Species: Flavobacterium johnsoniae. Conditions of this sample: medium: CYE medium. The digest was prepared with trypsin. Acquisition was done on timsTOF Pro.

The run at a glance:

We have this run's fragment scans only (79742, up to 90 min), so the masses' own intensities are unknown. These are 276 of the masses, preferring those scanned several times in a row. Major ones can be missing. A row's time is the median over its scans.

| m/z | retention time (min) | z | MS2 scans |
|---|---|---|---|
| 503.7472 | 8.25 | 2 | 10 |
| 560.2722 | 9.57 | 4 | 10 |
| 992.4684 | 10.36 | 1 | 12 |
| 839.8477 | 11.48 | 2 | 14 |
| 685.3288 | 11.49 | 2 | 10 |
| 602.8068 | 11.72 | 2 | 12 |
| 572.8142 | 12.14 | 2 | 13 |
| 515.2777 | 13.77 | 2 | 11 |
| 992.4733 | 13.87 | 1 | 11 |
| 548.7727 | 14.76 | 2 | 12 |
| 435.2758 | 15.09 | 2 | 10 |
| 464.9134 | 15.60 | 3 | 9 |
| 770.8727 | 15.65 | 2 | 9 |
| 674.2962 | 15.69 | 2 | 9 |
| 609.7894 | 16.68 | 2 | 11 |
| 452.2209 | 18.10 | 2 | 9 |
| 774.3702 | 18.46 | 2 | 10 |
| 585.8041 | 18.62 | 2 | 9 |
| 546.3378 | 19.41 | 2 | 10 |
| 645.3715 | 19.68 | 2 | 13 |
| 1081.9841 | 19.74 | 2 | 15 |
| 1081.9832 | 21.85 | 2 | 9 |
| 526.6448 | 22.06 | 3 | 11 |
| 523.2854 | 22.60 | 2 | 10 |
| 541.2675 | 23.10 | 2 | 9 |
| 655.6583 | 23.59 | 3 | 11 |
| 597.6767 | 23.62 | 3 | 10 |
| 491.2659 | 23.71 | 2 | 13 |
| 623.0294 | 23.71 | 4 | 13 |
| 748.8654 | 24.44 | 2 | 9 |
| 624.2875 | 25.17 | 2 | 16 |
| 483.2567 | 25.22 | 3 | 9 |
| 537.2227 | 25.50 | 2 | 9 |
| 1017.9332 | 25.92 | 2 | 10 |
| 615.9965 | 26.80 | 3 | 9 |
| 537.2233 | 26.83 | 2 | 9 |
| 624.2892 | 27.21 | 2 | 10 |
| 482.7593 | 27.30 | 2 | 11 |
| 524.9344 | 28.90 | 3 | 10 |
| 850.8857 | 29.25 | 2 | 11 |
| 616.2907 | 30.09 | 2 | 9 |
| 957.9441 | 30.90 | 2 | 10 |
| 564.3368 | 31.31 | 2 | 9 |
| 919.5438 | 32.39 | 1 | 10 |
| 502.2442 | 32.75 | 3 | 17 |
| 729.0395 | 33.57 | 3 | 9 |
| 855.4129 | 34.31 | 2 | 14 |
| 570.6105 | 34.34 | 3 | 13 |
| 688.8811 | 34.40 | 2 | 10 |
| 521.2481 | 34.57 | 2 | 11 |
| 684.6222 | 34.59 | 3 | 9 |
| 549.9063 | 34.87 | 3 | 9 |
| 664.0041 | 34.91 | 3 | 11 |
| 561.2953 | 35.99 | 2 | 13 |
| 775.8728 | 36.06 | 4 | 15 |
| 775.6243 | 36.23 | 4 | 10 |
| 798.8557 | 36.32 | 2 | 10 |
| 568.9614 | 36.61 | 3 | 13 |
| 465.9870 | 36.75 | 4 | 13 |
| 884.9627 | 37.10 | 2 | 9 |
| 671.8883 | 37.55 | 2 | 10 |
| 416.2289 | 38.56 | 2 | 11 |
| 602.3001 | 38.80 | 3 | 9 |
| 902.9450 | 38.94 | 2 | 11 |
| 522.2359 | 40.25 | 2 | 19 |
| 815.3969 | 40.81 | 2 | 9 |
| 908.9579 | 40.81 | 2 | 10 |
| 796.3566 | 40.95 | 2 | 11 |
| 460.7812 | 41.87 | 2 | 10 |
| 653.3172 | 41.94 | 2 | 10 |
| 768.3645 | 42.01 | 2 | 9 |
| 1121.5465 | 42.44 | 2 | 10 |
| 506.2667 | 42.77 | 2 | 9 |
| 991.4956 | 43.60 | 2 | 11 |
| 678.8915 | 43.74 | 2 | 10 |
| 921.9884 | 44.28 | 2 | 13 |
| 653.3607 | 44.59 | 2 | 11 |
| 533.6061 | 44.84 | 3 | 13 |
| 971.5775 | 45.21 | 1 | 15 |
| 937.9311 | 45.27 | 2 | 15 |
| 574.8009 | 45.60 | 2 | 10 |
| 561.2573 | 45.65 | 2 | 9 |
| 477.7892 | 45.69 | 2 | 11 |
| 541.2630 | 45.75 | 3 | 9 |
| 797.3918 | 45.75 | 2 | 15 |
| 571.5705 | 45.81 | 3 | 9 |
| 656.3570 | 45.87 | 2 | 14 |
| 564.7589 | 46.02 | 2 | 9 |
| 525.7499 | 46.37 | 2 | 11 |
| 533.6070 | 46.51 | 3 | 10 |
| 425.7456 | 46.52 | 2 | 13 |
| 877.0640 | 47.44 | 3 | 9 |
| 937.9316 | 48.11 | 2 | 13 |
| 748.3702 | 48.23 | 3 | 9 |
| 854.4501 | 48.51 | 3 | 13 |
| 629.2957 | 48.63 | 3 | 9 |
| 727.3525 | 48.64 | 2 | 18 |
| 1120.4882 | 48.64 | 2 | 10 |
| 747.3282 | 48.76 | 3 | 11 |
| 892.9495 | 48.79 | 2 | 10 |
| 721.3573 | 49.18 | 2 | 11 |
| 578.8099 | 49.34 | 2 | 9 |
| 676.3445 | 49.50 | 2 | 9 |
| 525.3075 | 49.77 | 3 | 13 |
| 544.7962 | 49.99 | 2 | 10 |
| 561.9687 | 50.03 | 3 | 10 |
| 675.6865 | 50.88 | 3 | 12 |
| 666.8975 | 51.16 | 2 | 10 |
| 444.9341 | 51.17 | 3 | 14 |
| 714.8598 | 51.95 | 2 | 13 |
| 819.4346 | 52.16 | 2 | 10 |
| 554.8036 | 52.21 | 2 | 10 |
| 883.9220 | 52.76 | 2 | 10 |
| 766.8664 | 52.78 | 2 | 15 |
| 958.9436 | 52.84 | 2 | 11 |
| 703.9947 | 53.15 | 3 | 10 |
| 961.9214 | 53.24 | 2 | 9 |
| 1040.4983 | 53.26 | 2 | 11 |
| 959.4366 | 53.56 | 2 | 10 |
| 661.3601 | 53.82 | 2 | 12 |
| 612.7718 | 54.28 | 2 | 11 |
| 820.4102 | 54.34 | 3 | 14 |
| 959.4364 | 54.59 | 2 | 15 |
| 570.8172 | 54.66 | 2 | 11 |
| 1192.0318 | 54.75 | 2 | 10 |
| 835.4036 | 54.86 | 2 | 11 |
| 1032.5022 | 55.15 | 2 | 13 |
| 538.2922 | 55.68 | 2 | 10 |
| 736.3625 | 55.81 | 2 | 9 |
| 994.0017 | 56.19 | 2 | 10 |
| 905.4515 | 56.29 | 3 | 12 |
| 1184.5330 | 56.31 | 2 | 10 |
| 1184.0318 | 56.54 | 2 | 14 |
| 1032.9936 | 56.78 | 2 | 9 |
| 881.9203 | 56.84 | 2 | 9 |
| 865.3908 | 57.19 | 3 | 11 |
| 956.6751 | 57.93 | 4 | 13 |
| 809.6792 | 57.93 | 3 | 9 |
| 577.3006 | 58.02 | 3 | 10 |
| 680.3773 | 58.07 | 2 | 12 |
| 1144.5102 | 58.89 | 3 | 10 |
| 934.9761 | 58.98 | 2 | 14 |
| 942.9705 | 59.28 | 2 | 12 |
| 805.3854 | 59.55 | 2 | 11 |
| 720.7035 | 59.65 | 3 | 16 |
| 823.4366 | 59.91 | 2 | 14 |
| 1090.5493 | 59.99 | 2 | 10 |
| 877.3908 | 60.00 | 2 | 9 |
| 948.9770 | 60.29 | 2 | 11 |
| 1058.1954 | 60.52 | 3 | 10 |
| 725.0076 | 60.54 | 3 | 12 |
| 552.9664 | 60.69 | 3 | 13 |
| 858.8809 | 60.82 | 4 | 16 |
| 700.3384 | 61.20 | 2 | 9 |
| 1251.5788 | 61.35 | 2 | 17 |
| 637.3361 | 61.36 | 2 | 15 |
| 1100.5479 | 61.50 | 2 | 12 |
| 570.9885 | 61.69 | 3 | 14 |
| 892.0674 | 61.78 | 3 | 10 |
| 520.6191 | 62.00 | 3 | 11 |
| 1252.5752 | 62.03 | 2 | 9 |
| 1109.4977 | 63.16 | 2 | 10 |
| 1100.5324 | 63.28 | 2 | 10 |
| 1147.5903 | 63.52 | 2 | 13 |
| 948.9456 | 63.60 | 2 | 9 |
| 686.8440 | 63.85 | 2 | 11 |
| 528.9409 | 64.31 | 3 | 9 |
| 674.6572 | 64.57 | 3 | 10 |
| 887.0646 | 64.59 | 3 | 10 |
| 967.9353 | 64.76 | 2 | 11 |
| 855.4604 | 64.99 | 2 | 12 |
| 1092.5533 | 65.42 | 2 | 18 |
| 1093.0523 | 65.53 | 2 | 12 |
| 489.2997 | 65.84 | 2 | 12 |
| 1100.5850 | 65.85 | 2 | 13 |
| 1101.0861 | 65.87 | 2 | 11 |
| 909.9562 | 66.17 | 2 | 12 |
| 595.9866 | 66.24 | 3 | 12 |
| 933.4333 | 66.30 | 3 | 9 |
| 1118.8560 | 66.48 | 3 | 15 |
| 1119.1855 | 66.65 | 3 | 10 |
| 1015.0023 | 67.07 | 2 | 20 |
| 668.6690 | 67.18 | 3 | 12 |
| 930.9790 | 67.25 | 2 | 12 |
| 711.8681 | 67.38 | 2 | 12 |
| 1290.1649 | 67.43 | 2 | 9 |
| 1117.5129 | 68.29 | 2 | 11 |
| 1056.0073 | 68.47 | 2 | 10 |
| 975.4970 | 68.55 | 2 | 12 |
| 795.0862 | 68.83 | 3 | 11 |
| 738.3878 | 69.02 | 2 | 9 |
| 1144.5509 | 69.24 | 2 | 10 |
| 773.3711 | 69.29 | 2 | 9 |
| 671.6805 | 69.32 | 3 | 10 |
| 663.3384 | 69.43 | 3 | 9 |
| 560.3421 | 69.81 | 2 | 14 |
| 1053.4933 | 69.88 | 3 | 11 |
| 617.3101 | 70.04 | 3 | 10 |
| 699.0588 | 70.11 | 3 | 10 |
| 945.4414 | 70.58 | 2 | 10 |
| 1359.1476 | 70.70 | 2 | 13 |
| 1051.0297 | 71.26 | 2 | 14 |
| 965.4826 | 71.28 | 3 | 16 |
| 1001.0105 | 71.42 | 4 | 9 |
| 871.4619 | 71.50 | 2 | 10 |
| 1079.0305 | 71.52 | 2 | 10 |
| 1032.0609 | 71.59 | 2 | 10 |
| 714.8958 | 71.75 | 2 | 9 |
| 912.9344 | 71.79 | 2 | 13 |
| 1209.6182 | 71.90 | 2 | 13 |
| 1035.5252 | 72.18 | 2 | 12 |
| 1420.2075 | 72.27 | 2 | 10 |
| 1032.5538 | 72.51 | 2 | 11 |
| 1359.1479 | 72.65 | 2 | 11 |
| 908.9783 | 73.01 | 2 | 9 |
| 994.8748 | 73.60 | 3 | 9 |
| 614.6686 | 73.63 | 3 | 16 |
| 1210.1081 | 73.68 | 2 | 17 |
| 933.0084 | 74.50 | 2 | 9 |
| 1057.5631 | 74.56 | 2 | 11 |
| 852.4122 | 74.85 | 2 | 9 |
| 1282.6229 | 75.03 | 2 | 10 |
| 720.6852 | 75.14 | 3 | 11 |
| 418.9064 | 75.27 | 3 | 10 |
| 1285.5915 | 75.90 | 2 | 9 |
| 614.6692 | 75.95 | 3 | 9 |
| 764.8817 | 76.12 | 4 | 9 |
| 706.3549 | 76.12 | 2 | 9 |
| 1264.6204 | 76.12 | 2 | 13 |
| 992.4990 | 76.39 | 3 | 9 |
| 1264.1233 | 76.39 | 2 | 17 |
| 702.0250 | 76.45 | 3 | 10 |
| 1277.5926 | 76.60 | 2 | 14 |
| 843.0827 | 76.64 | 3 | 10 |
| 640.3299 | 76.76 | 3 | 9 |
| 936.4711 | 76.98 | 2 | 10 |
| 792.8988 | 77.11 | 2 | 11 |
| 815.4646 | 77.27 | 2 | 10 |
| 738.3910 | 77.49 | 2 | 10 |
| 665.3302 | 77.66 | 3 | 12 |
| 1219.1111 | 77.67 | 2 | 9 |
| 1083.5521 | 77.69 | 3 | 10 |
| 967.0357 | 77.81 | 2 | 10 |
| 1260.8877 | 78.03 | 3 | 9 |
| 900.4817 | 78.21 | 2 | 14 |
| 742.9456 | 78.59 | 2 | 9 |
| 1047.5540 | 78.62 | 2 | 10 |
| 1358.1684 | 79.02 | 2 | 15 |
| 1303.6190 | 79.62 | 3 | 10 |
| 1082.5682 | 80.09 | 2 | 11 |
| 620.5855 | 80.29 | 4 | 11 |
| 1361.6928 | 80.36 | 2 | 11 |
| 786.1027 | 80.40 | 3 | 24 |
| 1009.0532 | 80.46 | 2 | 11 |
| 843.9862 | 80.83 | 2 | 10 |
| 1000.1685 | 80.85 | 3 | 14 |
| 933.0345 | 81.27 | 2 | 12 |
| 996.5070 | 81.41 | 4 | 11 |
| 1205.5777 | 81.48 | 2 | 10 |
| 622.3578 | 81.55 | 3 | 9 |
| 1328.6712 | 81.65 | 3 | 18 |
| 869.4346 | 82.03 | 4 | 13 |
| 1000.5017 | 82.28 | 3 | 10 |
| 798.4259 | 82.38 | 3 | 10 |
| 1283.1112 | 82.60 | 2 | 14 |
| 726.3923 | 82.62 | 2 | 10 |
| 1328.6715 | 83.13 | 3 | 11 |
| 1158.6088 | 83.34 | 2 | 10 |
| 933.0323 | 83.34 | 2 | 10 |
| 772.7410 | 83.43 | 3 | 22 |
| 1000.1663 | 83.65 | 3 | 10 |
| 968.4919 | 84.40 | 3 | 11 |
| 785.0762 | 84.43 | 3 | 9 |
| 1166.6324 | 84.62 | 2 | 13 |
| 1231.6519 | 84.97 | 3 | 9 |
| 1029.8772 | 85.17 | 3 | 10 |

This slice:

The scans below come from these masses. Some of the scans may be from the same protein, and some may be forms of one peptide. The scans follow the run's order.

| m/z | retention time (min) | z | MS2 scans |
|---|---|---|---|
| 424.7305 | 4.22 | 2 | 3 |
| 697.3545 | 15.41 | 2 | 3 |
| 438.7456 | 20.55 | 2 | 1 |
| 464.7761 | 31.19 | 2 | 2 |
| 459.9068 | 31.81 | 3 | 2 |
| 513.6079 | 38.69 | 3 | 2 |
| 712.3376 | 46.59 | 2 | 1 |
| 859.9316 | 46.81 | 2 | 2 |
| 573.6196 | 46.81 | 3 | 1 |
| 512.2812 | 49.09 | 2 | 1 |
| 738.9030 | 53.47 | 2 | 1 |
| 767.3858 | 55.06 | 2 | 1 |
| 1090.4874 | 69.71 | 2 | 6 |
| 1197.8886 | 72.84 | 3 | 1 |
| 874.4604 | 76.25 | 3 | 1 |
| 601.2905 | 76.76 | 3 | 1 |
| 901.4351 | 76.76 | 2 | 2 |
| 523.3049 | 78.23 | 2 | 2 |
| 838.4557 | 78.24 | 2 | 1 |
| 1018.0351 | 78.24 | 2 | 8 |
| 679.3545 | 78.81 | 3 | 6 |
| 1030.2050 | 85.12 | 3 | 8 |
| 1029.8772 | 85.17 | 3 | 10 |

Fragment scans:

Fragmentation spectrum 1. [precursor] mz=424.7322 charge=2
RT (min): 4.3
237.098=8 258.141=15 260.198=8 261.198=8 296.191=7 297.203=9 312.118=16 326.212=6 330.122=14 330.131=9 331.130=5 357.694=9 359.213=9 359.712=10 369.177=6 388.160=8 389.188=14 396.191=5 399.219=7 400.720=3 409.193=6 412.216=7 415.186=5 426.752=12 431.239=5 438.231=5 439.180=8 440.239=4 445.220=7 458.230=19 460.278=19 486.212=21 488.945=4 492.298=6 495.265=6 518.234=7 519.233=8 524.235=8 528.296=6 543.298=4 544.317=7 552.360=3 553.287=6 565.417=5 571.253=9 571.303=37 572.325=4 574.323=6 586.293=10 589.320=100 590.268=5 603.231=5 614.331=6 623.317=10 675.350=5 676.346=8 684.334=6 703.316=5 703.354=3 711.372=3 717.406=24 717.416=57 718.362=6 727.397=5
Assigned peaks: 260.198 (y2), 460.278 (y4), 589.320 (y5), 717.416 (y6), 359.213 (y6^2), 389.188 (b3), 518.234 (b4), 571.253 (b5-H2O), 684.334 (b6-H2O), 312.118 (int(EEA-H2O)), 330.131 (int(EEA))
Hits:
  MKEEAIK | 0.95
Source protein: Aconitate hydratase A (Fjoh_1952, A5FII8)

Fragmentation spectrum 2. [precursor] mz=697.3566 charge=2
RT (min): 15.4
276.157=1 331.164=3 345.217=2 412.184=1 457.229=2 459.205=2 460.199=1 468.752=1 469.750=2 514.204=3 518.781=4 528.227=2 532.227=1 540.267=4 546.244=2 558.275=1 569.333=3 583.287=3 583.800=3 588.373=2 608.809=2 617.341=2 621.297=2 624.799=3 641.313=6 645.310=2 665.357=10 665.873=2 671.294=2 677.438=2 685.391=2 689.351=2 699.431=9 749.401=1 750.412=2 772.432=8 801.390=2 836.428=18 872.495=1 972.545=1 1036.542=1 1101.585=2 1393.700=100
Assigned peaks: 621.297 (y5), 749.401 (y6), 836.428 (y7), 1036.542 (y9), 518.781 (y9^2), 583.287 (y10^2), 459.205 (b4), 558.275 (b5), 645.310 (b6), 772.432 (y7-CH4SO), 972.545 (y9-CH4SO), 1101.585 (y10-CH4SO), 540.267 (b5-H2O), 665.357 (prec-CH4SO^2), 1393.700 (prec)
Hits:
  LDETVSKM(+15.99)EAVR | 0.99
Source protein: Outer membrane receptor proteins, mostly Fe transport (SAMN05444388_101690, A0A1M5H4G5)

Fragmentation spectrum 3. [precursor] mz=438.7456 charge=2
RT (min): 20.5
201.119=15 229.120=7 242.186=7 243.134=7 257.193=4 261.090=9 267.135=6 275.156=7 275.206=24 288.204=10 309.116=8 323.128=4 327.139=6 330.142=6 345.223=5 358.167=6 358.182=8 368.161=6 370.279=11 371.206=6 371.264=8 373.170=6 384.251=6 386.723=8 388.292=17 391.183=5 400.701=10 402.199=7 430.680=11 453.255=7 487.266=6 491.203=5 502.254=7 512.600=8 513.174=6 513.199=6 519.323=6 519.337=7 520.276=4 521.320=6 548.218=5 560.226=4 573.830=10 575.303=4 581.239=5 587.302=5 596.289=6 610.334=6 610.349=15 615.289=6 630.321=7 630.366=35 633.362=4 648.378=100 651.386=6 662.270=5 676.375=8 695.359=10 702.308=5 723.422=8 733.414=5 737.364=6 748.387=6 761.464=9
Assigned peaks: 275.206 (y2), 388.292 (y3), 519.337 (y4), 648.378 (y5), 761.464 (y6), 229.120 (b2), 358.167 (b3), 371.264 (y3-NH3), 630.366 (y5-H2O)
Hits:
  DIEMIKK | 0.95
Source protein: Aconitate hydratase A (Fjoh_1952, A5FII8)

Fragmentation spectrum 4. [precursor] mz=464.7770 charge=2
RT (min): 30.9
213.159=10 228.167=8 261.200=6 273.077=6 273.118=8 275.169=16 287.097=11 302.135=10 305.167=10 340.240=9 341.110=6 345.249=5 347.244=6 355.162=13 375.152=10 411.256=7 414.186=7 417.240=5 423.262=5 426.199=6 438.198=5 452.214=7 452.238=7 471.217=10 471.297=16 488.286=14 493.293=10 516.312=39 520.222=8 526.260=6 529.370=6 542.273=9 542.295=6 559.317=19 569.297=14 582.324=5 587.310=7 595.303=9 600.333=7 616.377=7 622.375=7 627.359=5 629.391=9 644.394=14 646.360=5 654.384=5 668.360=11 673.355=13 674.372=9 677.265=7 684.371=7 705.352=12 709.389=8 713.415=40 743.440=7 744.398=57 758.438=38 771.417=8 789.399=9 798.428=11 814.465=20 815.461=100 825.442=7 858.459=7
Assigned peaks: 345.249 (y3), 529.370 (y5), 644.394 (y6), 758.438 (y7), 815.461 (y8), 471.217 (b5), 798.428 (y8-NH3), 287.097 (int(GND))
Hits:
  LGNDAIVVK | 0.99
Source protein: Protein involved in gliding motility SprE (SAMN05444388_101895, A0A1M5HKA0)

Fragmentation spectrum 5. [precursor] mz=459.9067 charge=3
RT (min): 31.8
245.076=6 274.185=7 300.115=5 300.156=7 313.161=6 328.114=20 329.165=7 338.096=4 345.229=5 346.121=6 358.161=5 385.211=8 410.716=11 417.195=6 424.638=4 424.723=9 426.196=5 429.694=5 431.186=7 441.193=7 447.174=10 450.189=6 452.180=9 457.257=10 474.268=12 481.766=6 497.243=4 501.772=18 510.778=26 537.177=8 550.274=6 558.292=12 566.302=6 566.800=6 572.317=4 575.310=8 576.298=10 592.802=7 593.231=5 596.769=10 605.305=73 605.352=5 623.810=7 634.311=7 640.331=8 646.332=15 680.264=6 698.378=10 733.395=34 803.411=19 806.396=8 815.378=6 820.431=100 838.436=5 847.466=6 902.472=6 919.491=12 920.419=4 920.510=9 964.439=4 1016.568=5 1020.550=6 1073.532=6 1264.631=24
Compared with scan 2, this peptide measures about 16.00 Da lighter. Moved by the same mass, divided by the ion's charge: scan 2's y5 to 605.305, y6 to 733.395, y7 to 820.431, y9 to 1020.550, y9^2 to 510.778.
Assigned peaks: 274.185 (y2), 345.229 (y3), 474.268 (y4), 605.305 (y5), 733.395 (y6), 820.431 (y7), 410.716 (y7^2), 919.491 (y8), 1020.550 (y9), 510.778 (y9^2), 575.310 (y10^2), 1264.631 (y11), 358.161 (b3), 803.411 (y7-NH3), 902.472 (y8-NH3), 501.772 (y9-H2O^2), 566.302 (y10-H2O^2), 623.810 (y11-H2O^2), 441.193 (b4-H2O), 245.076 (int(DE)), 300.156 (int(EAV)), 328.114 (int(DET-H2O)), 346.121 (int(DET)), 417.195 (int(ETVS)), 566.800 (y10-H2O^2+i)
Hits:
  LDETVSKMEAVR | 0.99
Source protein: Outer membrane receptor proteins, mostly Fe transport (SAMN05444388_101690, A0A1M5H4G5)

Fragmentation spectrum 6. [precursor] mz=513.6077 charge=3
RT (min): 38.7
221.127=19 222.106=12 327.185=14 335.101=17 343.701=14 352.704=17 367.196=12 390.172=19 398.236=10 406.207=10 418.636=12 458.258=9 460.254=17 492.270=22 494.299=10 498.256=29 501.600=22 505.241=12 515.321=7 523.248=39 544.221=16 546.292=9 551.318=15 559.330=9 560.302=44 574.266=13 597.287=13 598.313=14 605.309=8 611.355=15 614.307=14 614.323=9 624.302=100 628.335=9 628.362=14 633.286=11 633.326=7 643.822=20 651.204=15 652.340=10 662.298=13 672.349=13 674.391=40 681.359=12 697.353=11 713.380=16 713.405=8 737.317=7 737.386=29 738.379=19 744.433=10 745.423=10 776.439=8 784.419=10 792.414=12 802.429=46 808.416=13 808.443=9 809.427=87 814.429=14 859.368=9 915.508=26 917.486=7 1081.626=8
Assigned peaks: 523.248 (y5), 624.302 (y6), 737.386 (y7), 808.416 (y8), 458.258 (b4), 802.429 (b8), 915.508 (b9), 505.241 (y5-H2O), 560.302 (y6-CH4SO), 597.287 (y12-NH3^2), 614.307 (b6-H2O), 713.380 (b7-H2O), 784.419 (b8-H2O), 652.340 (b13-H2O^2), 492.270 (prec-CH4SO^3)
Hits:
  SKLESSVAITTM(+15.99)GAK | 0.90
Source protein: Outer membrane receptor proteins, mostly Fe transport (SAMN05444388_101690, A0A1M5H4G5)

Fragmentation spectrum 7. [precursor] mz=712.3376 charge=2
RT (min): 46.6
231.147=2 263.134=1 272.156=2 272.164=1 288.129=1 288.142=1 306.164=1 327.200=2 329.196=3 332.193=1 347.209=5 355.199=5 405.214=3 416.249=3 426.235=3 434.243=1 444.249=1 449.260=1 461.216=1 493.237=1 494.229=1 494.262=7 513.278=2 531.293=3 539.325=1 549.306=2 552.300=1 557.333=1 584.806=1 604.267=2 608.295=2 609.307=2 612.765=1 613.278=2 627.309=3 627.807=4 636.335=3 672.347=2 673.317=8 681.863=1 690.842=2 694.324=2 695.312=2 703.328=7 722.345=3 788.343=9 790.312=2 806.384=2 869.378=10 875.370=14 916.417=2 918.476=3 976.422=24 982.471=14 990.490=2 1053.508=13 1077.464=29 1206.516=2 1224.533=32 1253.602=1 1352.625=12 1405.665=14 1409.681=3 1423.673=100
Assigned peaks: 673.317 (y5), 788.343 (y6), 875.370 (y7), 976.422 (y8), 1077.464 (y9), 1224.533 (y10), 612.765 (y10^2), 1352.625 (y11), 347.209 (b3), 549.306 (b5), 636.335 (b6), 1206.516 (y10-H2O), 604.267 (y10-NH3^2), 329.196 (b3-H2O), 531.293 (b5-H2O), 703.328 (prec-H2O^2), 1423.673 (prec)
Hits:
  AKFTTSDYGMFR | 0.99
Source protein: Outer membrane receptor proteins, mostly Fe transport (SAMN05444388_101690, A0A1M5H4G5)

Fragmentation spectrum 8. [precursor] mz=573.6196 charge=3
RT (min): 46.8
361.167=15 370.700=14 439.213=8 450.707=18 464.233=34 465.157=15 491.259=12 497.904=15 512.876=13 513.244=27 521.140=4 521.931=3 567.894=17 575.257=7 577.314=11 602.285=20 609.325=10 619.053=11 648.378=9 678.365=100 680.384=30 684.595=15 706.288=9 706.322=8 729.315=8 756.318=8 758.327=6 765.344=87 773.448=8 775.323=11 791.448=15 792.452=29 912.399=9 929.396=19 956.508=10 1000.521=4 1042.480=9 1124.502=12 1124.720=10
Assigned peaks: 464.233 (y4), 577.314 (y5), 678.365 (y6), 791.448 (y7), 602.285 (b6), 765.344 (b7), 773.448 (y7-H2O), 465.157 (int(ADDY))
Hits:
  ATKADDYYITITESK | 0.90
Source protein: DNA-binding protein (SAMN05444388_10662, A0A1M5PUZ5)

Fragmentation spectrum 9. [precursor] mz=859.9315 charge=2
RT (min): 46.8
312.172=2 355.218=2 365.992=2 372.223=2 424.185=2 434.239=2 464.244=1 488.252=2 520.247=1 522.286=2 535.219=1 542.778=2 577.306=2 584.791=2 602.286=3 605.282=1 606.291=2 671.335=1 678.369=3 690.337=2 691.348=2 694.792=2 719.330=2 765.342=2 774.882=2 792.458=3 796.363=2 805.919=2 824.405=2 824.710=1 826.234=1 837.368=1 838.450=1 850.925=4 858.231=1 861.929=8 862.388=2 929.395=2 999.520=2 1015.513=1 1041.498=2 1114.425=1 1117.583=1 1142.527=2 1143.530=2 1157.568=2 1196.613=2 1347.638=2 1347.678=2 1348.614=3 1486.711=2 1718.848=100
Same neutral mass as scan 8, at another charge and at about the same time. The peaks in common include scan 8's b6, b7, y4 and y6.
Assigned peaks: 464.244 (y4), 678.369 (y6), 1117.583 (y9), 1347.638 (y11), 824.405 (y14^2), 372.223 (b4), 602.286 (b6), 765.342 (b7), 1041.498 (b9), 1142.527 (b10), 850.925 (prec-H2O^2), 1718.848 (prec), 1143.530 (b10+i)
Hits:
  ATKADDYYITITESK | 0.90
Source protein: DNA-binding protein (SAMN05444388_10662, A0A1M5PUZ5)

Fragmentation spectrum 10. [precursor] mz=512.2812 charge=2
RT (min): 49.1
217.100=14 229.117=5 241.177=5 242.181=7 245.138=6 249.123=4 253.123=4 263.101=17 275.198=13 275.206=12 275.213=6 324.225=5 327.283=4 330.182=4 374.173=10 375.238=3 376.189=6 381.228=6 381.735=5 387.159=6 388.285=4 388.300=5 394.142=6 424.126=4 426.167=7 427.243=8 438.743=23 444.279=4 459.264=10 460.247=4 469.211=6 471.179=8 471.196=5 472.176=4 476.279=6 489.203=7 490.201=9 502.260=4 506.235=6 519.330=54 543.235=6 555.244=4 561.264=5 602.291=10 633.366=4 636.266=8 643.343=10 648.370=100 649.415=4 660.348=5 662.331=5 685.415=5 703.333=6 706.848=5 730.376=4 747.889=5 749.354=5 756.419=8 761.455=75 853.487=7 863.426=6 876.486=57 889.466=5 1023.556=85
Against scan 3, this peptide measures about 147.07 Da heavier. Recurring here: scan 3's y2, y3, y4, y5 and y6. Moved by the same mass: scan 3's b2 to 376.189 (b3 here).
Assigned peaks: 275.206 (y2), 388.285 (y3), 519.330 (y4), 648.370 (y5), 761.455 (y6), 381.228 (y6^2), 876.486 (y7), 438.743 (y7^2), 263.101 (b2), 376.189 (b3), 636.266 (b5), 749.354 (b6), 229.117 (int(DI)), 374.173 (int(IEM))
Hits:
  FDIEMIKK | 0.99
Source protein: Aconitate hydratase A (Fjoh_1952, A5FII8)

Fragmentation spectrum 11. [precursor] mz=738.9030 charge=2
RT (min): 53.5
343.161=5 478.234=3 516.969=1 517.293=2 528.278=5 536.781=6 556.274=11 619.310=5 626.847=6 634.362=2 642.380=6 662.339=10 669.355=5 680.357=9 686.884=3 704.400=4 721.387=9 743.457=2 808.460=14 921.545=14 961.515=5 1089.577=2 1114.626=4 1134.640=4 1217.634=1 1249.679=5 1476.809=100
Assigned peaks: 517.293 (y5), 680.357 (y6), 808.460 (y7), 921.545 (y8), 1134.640 (y10), 1249.679 (y11), 343.161 (b3), 556.274 (b5), 669.355 (b6), 1089.577 (b9), 662.339 (y6-H2O), 528.278 (a5), 1476.809 (prec)
Hits:
  NLDNVIKYEGIAK | 0.99
Source protein: Protein involved in gliding motility SprE (SAMN05444388_101895, A0A1M5HKA0)

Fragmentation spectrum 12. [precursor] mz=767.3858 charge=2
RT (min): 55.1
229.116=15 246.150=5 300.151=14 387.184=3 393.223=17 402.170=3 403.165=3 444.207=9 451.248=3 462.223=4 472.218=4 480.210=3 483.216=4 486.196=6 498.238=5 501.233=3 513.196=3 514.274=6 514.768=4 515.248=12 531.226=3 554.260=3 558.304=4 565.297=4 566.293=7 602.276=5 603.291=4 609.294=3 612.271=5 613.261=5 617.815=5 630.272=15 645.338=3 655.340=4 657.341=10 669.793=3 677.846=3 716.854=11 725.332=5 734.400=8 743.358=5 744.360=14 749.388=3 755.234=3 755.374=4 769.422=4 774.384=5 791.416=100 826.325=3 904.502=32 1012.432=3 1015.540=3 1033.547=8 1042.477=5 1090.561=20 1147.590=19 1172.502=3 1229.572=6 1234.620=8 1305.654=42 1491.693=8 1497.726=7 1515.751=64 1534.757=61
Assigned peaks: 393.223 (y3), 734.400 (y6), 791.416 (y7), 904.502 (y8), 1033.547 (y9), 1090.561 (y10), 1147.590 (y11), 1234.620 (y12), 617.815 (y12^2), 1305.654 (y13), 229.116 (b2), 300.151 (b3), 387.184 (b4), 444.207 (b5), 501.233 (b6), 630.272 (b7), 743.358 (b8), 774.384 (y7-NH3), 1015.540 (y9-H2O), 565.297 (y11-H2O^2), 609.294 (y12-NH3^2), 483.216 (b6-H2O), 612.271 (b7-H2O), 725.332 (b8-H2O), 602.276 (a7)
Hits:
  VEASGGEIGNNLFAR | 0.99
Source protein: Outer membrane receptor proteins, mostly Fe transport (SAMN05444388_101690, A0A1M5H4G5)

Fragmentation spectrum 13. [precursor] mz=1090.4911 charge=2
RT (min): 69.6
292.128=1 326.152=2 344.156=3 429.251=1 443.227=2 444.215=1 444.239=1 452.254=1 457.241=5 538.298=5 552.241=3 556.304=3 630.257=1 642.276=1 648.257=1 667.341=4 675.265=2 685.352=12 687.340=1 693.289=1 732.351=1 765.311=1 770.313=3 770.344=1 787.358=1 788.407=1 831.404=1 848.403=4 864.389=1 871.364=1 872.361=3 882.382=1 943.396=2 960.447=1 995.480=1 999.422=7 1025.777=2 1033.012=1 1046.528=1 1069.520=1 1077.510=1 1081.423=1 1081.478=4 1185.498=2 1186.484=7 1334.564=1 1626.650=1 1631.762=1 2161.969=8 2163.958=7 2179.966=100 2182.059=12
Assigned peaks: 552.241 (y5), 770.313 (y7), 871.364 (y8), 999.422 (y10), 1185.498 (y12), 344.156 (b5), 457.241 (b6), 556.304 (b7), 685.352 (b8), 848.403 (b9), 995.480 (b10), 326.152 (b5-H2O), 538.298 (b7-H2O), 667.341 (b8-H2O), 1081.478 (prec-H2O^2), 2179.966 (prec)
Hits:
  GGTGAIVEYFGEGATSMSC(+57.02)TGK | 0.90
Source protein: Aconitate hydratase A (Fjoh_1952, A5FII8)

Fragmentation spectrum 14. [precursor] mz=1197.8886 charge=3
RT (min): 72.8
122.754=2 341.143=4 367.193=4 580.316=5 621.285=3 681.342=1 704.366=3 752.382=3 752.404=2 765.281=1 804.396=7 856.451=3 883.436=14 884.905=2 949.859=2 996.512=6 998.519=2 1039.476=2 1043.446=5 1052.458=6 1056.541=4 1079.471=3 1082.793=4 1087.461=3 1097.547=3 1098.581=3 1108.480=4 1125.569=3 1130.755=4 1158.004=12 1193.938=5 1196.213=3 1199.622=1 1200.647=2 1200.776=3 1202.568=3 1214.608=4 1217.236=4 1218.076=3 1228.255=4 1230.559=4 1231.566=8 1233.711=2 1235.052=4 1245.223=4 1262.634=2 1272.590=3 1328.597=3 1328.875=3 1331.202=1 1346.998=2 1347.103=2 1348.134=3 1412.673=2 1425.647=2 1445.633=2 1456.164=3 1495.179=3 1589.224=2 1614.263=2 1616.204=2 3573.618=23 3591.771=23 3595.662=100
Assigned peaks: 367.193 (y3), 580.316 (y5), 752.404 (y7), 883.436 (y8), 996.512 (y9), 1097.547 (y10), 681.342 (y12^2), 1272.590 (y24^2), 804.396 (b8), 1087.461 (b21^2), 1456.164 (b28^2), 1328.597 (y25-NH3^2), 1043.446 (b20-NH3^2), 1158.004 (b23-NH3^2)
Hits:
  ETGKSTVTDENGGYSFSNVEAGTYTIMATNVGYK | 0.90
Source protein: Outer membrane receptor proteins, mostly Fe transport (SAMN05444388_101690, A0A1M5H4G5)

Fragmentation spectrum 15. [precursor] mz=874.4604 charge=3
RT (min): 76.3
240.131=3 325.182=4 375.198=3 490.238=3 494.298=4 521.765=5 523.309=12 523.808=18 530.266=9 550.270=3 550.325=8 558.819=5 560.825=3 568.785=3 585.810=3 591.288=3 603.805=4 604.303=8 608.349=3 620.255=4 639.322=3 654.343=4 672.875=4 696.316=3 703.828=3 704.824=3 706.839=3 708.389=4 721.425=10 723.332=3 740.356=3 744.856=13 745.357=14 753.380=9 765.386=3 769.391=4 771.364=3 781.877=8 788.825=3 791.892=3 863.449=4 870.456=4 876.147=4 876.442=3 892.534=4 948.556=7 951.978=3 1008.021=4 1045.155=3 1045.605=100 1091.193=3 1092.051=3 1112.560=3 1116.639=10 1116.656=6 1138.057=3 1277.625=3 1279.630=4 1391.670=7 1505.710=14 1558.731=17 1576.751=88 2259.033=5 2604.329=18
Assigned peaks: 494.298 (y4), 608.349 (y5), 721.425 (y6), 948.556 (y9), 1045.605 (y10), 523.309 (y10^2), 1116.639 (y11), 558.819 (y11^2), 672.875 (y13^2), 708.389 (y14^2), 530.266 (b11^2), 603.805 (b12^2), 1277.625 (b13), 639.322 (b13^2), 1391.670 (b14), 1505.710 (b15), 1576.751 (b16), 1138.057 (b23^2), 744.856 (b15-NH3^2), 1558.731 (b16-H2O), 745.357 (b15-NH3^2+i)
Hits:
  MEAVRGGSASIFANNAPGGIINFISK | 0.90
Source protein: Outer membrane receptor proteins, mostly Fe transport (SAMN05444388_101690, A0A1M5H4G5)

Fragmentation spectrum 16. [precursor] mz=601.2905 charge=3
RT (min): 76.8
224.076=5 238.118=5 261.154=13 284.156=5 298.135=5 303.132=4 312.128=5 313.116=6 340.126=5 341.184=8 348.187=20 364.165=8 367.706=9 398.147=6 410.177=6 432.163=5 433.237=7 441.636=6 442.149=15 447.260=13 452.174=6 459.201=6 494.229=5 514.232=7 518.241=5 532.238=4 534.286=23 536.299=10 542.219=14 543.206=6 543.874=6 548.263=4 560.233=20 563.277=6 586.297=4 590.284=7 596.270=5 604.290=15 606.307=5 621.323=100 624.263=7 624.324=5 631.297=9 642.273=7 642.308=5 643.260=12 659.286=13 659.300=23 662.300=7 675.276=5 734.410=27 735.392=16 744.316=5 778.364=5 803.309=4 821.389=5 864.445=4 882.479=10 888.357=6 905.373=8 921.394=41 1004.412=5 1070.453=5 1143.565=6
Assigned peaks: 261.154 (y2), 348.187 (y3), 447.260 (y4), 534.286 (y5), 621.323 (y6), 734.410 (y7), 367.706 (y7^2), 1143.565 (y10), 560.233 (b5), 659.300 (b6), 921.394 (b8), 604.290 (y6-NH3), 864.445 (y8-NH3), 563.277 (y10-H2O^2), 778.364 (y14-NH3^2), 542.219 (b5-H2O), 543.206 (b5-NH3), 642.273 (b6-NH3), 532.238 (a5)
Hits:
  TQSNEVFDFLSSVSNK | 0.99
Source protein: Aconitate hydratase A (Fjoh_1952, A5FII8)

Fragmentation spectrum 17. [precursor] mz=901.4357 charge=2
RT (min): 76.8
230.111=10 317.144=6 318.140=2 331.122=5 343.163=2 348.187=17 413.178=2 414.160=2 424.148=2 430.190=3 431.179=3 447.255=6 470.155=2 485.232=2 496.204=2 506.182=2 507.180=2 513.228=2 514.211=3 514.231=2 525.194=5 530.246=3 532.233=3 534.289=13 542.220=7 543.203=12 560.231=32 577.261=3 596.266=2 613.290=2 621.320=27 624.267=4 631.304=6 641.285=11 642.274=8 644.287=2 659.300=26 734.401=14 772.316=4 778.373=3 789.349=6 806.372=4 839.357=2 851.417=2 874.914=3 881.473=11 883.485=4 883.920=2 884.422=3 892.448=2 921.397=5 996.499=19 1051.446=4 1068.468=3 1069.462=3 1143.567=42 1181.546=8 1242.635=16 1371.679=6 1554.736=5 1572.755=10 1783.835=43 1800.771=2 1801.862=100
The same neutral mass as scan 16, at another charge and at about the same time. Recurring here: scan 16's b6, b8, y3, y4, y5, y6, y7 and y10.
Assigned peaks: 348.187 (y3), 447.255 (y4), 534.289 (y5), 621.320 (y6), 734.401 (y7), 881.473 (y8), 996.499 (y9), 1143.567 (y10), 1242.635 (y11), 1371.679 (y12), 1572.755 (y14), 230.111 (b2), 317.144 (b3), 560.231 (b5), 659.300 (b6), 806.372 (b7), 921.397 (b8), 1068.468 (b9), 1181.546 (b10), 1554.736 (y14-H2O), 778.373 (y14-NH3^2), 413.178 (b4-H2O), 414.160 (b4-NH3), 542.220 (b5-H2O), 543.203 (b5-NH3), 641.285 (b6-H2O), 642.274 (b6-NH3), 789.349 (b7-NH3), 1051.446 (b9-NH3), 532.233 (a5), 631.304 (a6), 1801.862 (prec), 343.163 (int(NEV)), 430.190 (int(SNEV)), 1069.462 (b9+i)
Hits:
  TQSNEVFDFLSSVSNK | 0.99
Source protein: Aconitate hydratase A (Fjoh_1952, A5FII8)

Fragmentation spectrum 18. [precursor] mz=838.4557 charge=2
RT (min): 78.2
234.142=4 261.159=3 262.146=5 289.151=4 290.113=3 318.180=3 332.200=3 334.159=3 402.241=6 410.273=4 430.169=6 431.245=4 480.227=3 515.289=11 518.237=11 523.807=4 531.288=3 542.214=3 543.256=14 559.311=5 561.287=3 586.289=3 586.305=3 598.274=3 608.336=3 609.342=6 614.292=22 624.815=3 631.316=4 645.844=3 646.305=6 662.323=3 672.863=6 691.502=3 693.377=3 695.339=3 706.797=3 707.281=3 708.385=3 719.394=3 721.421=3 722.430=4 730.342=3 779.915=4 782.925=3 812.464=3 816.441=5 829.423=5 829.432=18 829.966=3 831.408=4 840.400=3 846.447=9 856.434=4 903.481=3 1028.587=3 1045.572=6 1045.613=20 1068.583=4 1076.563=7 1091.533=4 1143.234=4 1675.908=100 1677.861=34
Relative to scan 15, the neutral mass is about 945.46 Da lighter. Shared peaks include scan 15's y5, y6, y10, y13^2 and y14^2.
Assigned peaks: 234.142 (y2), 608.336 (y5), 721.421 (y6), 1045.613 (y10), 672.863 (y13^2), 708.385 (y14^2), 261.159 (b2), 332.200 (b3), 631.316 (b6), 1068.583 (b11), 1028.587 (y10-NH3), 543.256 (b5-NH3), 614.292 (b6-NH3), 1675.908 (prec)
Hits:
  IFANNAPGGIINFISK | 0.70
Source protein: Outer membrane receptor proteins, mostly Fe transport (SAMN05444388_101690, A0A1M5H4G5), if the peptide is right

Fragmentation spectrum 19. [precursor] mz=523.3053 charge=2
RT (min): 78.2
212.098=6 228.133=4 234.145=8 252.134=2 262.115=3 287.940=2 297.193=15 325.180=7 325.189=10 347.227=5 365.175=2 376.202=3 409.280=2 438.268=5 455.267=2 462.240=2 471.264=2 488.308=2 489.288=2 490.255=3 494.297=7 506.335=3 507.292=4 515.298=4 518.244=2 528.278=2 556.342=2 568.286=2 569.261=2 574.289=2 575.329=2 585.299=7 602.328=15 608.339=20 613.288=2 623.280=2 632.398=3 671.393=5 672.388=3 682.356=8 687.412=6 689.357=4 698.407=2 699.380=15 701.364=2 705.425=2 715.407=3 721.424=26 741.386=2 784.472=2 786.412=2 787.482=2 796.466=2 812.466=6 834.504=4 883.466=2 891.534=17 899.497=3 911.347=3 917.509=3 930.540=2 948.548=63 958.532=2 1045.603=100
Relative to scan 15, this peptide measures about 1575.76 Da lighter. Shared peaks include scan 15's y4, y5, y6 and y9.
Assigned peaks: 234.145 (y2), 347.227 (y3), 494.297 (y4), 608.339 (y5), 721.424 (y6), 834.504 (y7), 891.534 (y8), 948.548 (y9), 325.189 (b4), 438.268 (b5), 699.380 (b7), 812.466 (b8), 899.497 (b9), 930.540 (y9-H2O), 682.356 (b7-NH3), 297.193 (a4), 784.472 (a8), 1045.603 (prec), 228.133 (int(IN))
Hits:
  PGGIINFISK | 0.99
Source protein: Outer membrane receptor proteins, mostly Fe transport (SAMN05444388_101690, A0A1M5H4G5)

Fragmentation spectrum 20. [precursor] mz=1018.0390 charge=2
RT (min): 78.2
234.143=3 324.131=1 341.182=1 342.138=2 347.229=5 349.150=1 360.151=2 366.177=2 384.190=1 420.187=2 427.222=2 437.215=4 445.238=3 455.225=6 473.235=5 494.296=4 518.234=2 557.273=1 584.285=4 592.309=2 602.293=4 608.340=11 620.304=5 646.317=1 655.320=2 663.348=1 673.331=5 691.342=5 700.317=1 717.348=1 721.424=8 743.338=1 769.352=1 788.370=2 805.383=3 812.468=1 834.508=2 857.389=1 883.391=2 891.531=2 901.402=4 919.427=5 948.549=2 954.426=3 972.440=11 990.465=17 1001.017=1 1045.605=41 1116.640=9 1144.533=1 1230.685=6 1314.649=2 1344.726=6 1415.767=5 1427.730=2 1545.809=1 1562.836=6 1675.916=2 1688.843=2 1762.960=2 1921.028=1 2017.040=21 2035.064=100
Relative to scan 15, the neutral mass is about 586.30 Da lighter. The peaks in common include that scan's y4, y5, y6, y9, y10 and y11. Shifted by that mass: that scan's b13 to 691.342 (b8 here), b14 to 805.383 (b9 here), b15 to 919.427 (b10 here), b16 to 990.465 (b11 here).
Assigned peaks: 234.143 (y2), 347.229 (y3), 494.296 (y4), 608.340 (y5), 721.424 (y6), 834.508 (y7), 891.531 (y8), 948.549 (y9), 1045.605 (y10), 1116.640 (y11), 1230.685 (y12), 1344.726 (y13), 1415.767 (y14), 1562.836 (y15), 1675.916 (y16), 1762.960 (y17), 1921.028 (y19), 360.151 (b5), 473.235 (b6), 620.304 (b7), 691.342 (b8), 805.383 (b9), 919.427 (b10), 990.465 (b11), 1144.533 (b13), 1314.649 (b15), 1427.730 (b16), 1688.843 (b18), 1545.809 (y15-NH3), 342.138 (b5-H2O), 455.225 (b6-H2O), 602.293 (b7-H2O), 673.331 (b8-H2O), 445.238 (a6), 592.309 (a7), 663.348 (a8), 2035.064 (prec)
Hits:
  GGSASIFANNAPGGIINFISK | 0.99
Source protein: Outer membrane receptor proteins, mostly Fe transport (SAMN05444388_101690, A0A1M5H4G5)

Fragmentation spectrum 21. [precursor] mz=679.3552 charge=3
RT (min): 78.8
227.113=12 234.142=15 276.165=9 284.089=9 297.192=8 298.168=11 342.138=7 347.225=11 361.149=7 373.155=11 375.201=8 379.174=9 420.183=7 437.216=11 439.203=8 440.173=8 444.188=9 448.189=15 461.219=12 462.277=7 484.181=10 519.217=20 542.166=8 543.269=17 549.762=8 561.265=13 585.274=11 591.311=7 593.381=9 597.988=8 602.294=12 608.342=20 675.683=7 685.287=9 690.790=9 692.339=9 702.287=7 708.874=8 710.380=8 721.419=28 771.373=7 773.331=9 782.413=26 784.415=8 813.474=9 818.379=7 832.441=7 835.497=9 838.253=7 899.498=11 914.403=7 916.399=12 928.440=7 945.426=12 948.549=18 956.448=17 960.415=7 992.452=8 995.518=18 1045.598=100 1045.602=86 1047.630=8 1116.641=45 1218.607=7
Against scan 20, this peptide measures about 0.98 Da heavier. Recurring here: that scan's y2, y3, y5, y6, y9, y10 and y11.
Assigned peaks: 234.142 (y2), 347.225 (y3), 608.342 (y5), 721.419 (y6), 948.549 (y9), 1045.602 (y10), 1116.641 (y11), 708.874 (y14^2), 782.413 (y15^2), 591.311 (y5-NH3), 342.138 (b5-H2O), 602.294 (b7-H2O), 375.201 (int(INF))
Hits:
  GGSASIFANN(+0.98)APGGIINFISK | 0.55
  GGSASIFAN(+0.98)NAPGGIINFISK | 0.35
Source protein: Outer membrane receptor proteins, mostly Fe transport (SAMN05444388_101690, A0A1M5H4G5)

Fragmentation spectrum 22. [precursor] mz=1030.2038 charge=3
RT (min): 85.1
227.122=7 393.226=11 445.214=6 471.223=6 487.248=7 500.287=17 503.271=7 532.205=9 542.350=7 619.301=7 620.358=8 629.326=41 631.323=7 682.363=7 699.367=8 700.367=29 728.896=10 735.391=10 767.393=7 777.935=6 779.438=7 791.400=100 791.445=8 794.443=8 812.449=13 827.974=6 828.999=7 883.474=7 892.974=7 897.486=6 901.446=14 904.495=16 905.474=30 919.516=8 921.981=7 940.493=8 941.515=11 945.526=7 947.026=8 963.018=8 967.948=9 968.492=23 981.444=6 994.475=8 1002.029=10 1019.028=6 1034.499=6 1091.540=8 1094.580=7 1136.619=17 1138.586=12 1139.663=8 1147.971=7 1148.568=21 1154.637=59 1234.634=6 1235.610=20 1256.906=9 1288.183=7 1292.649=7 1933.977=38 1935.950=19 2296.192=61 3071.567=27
Assigned peaks: no assignments
Hits: no confident match

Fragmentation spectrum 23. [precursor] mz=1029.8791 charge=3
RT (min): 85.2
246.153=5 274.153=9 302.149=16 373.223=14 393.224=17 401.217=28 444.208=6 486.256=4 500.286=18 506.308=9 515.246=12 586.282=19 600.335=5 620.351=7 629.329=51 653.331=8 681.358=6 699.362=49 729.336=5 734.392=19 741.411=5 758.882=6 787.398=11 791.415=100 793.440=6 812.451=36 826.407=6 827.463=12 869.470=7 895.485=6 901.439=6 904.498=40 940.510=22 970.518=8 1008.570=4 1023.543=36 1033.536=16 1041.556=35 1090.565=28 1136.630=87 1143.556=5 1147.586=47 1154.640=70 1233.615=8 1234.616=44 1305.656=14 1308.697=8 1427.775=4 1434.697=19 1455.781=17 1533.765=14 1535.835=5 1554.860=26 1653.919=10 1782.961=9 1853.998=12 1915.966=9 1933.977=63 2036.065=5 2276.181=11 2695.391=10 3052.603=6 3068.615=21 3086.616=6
Compared with scan 12, the neutral mass is about 1553.86 Da heavier. Recurring here: scan 12's y6, y7, y8, y9, y10, y11, y12 and y13. Shifted by that mass: scan 12's b2 to 1782.961 (b18 here), b3 to 1853.998 (b19 here).
Assigned peaks: 246.153 (y2), 393.224 (y3), 506.308 (y4), 620.351 (y5), 734.392 (y6), 791.415 (y7), 904.498 (y8), 1033.536 (y9), 1090.565 (y10), 1147.586 (y11), 1234.616 (y12), 1305.656 (y13), 653.331 (y13^2), 1434.697 (y14), 1533.765 (y15), 1933.977 (y19), 2276.181 (y22), 444.208 (b5), 515.246 (b6), 586.282 (b7), 699.362 (b8), 812.451 (b9), 940.510 (b10), 1041.556 (b11), 1154.640 (b12), 1455.781 (b15), 1554.860 (b16), 1653.919 (b17), 1782.961 (b18), 1853.998 (b19), 2695.391 (b28), 1915.966 (y19-H2O), 681.358 (b8-H2O), 1023.543 (b11-H2O), 1136.630 (b12-H2O), 302.149 (int(PGF)), 401.217 (int(PGFV)), 500.286 (int(PGFVV)), 629.329 (int(PGFVVE))
Hits:
  APSSTAALLQTIPGFVVEASGGEIGNNLFAR | 0.98
Source protein: Outer membrane receptor proteins, mostly Fe transport (SAMN05444388_101690, A0A1M5H4G5)

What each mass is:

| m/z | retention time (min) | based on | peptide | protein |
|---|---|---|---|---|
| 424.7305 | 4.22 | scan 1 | MKEEAIK | Aconitate hydratase A (A5FII8) |
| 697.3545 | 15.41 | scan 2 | LDETVSKM(+15.99)EAVR | Outer membrane receptor proteins, mostly Fe transport (A0A1M5H4G5) |
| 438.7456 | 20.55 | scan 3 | DIEMIKK | Aconitate hydratase A (A5FII8) |
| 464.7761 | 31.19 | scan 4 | LGNDAIVVK | Protein involved in gliding motility SprE (A0A1M5HKA0) |
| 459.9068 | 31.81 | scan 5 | LDETVSKMEAVR | Outer membrane receptor proteins, mostly Fe transport (A0A1M5H4G5) |
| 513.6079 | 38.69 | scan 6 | SKLESSVAITTM(+15.99)GAK | Outer membrane receptor proteins, mostly Fe transport (A0A1M5H4G5) |
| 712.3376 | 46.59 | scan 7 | AKFTTSDYGMFR | Outer membrane receptor proteins, mostly Fe transport (A0A1M5H4G5) |
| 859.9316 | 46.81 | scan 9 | ATKADDYYITITESK | DNA-binding protein (A0A1M5PUZ5) |
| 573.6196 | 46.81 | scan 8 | ATKADDYYITITESK | DNA-binding protein (A0A1M5PUZ5) |
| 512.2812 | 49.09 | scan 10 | FDIEMIKK | Aconitate hydratase A (A5FII8) |
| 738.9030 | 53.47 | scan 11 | NLDNVIKYEGIAK | Protein involved in gliding motility SprE (A0A1M5HKA0) |
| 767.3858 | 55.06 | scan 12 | VEASGGEIGNNLFAR | Outer membrane receptor proteins, mostly Fe transport (A0A1M5H4G5) |
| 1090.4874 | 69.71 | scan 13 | GGTGAIVEYFGEGATSMSC(+57.02)TGK | Aconitate hydratase A (A5FII8) |
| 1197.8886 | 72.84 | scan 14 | ETGKSTVTDENGGYSFSNVEAGTYTIMATNVGYK | Outer membrane receptor proteins, mostly Fe transport (A0A1M5H4G5) |
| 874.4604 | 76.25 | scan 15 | MEAVRGGSASIFANNAPGGIINFISK | Outer membrane receptor proteins, mostly Fe transport (A0A1M5H4G5) |
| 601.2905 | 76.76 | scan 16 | TQSNEVFDFLSSVSNK | Aconitate hydratase A (A5FII8) |
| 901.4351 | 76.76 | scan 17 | TQSNEVFDFLSSVSNK | Aconitate hydratase A (A5FII8) |
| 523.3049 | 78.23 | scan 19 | PGGIINFISK | Outer membrane receptor proteins, mostly Fe transport (A0A1M5H4G5) |
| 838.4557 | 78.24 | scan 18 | IFANNAPGGIINFISK (uncertain) | Outer membrane receptor proteins, mostly Fe transport (A0A1M5H4G5), if the peptide is right |
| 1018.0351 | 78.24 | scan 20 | GGSASIFANNAPGGIINFISK | Outer membrane receptor proteins, mostly Fe transport (A0A1M5H4G5) |
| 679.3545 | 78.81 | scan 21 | GGSASIFANN(+0.98)APGGIINFISK (site uncertain) | Outer membrane receptor proteins, mostly Fe transport (A0A1M5H4G5) |
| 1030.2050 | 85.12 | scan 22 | no label | - |
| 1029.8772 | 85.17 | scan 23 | APSSTAALLQTIPGFVVEASGGEIGNNLFAR | Outer membrane receptor proteins, mostly Fe transport (A0A1M5H4G5) |

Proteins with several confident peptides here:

- Scans 1, 3, 10, 13, 16 and 17: 5 peptides of Aconitate hydratase A (Fjoh_1952, A5FII8). These scans cover residues 14-21, 124-139, 238-259 and 349-355 of its 765 residues.
- Scans 2, 5, 6, 7, 12, 14, 15, 19, 20, 21 and 23: 9 peptides of Outer membrane receptor proteins, mostly Fe transport (SAMN05444388_101690, A0A1M5H4G5). These scans cover residues 53-86, 126-140, 146-176, 213-245 and 255-266 of its 879 residues. Scan 18 may belong here too.
- Scans 4 and 11: 2 peptides of Protein involved in gliding motility SprE (SAMN05444388_101895, A0A1M5HKA0). These scans cover residues 169-177 and 392-404 of its 870 residues.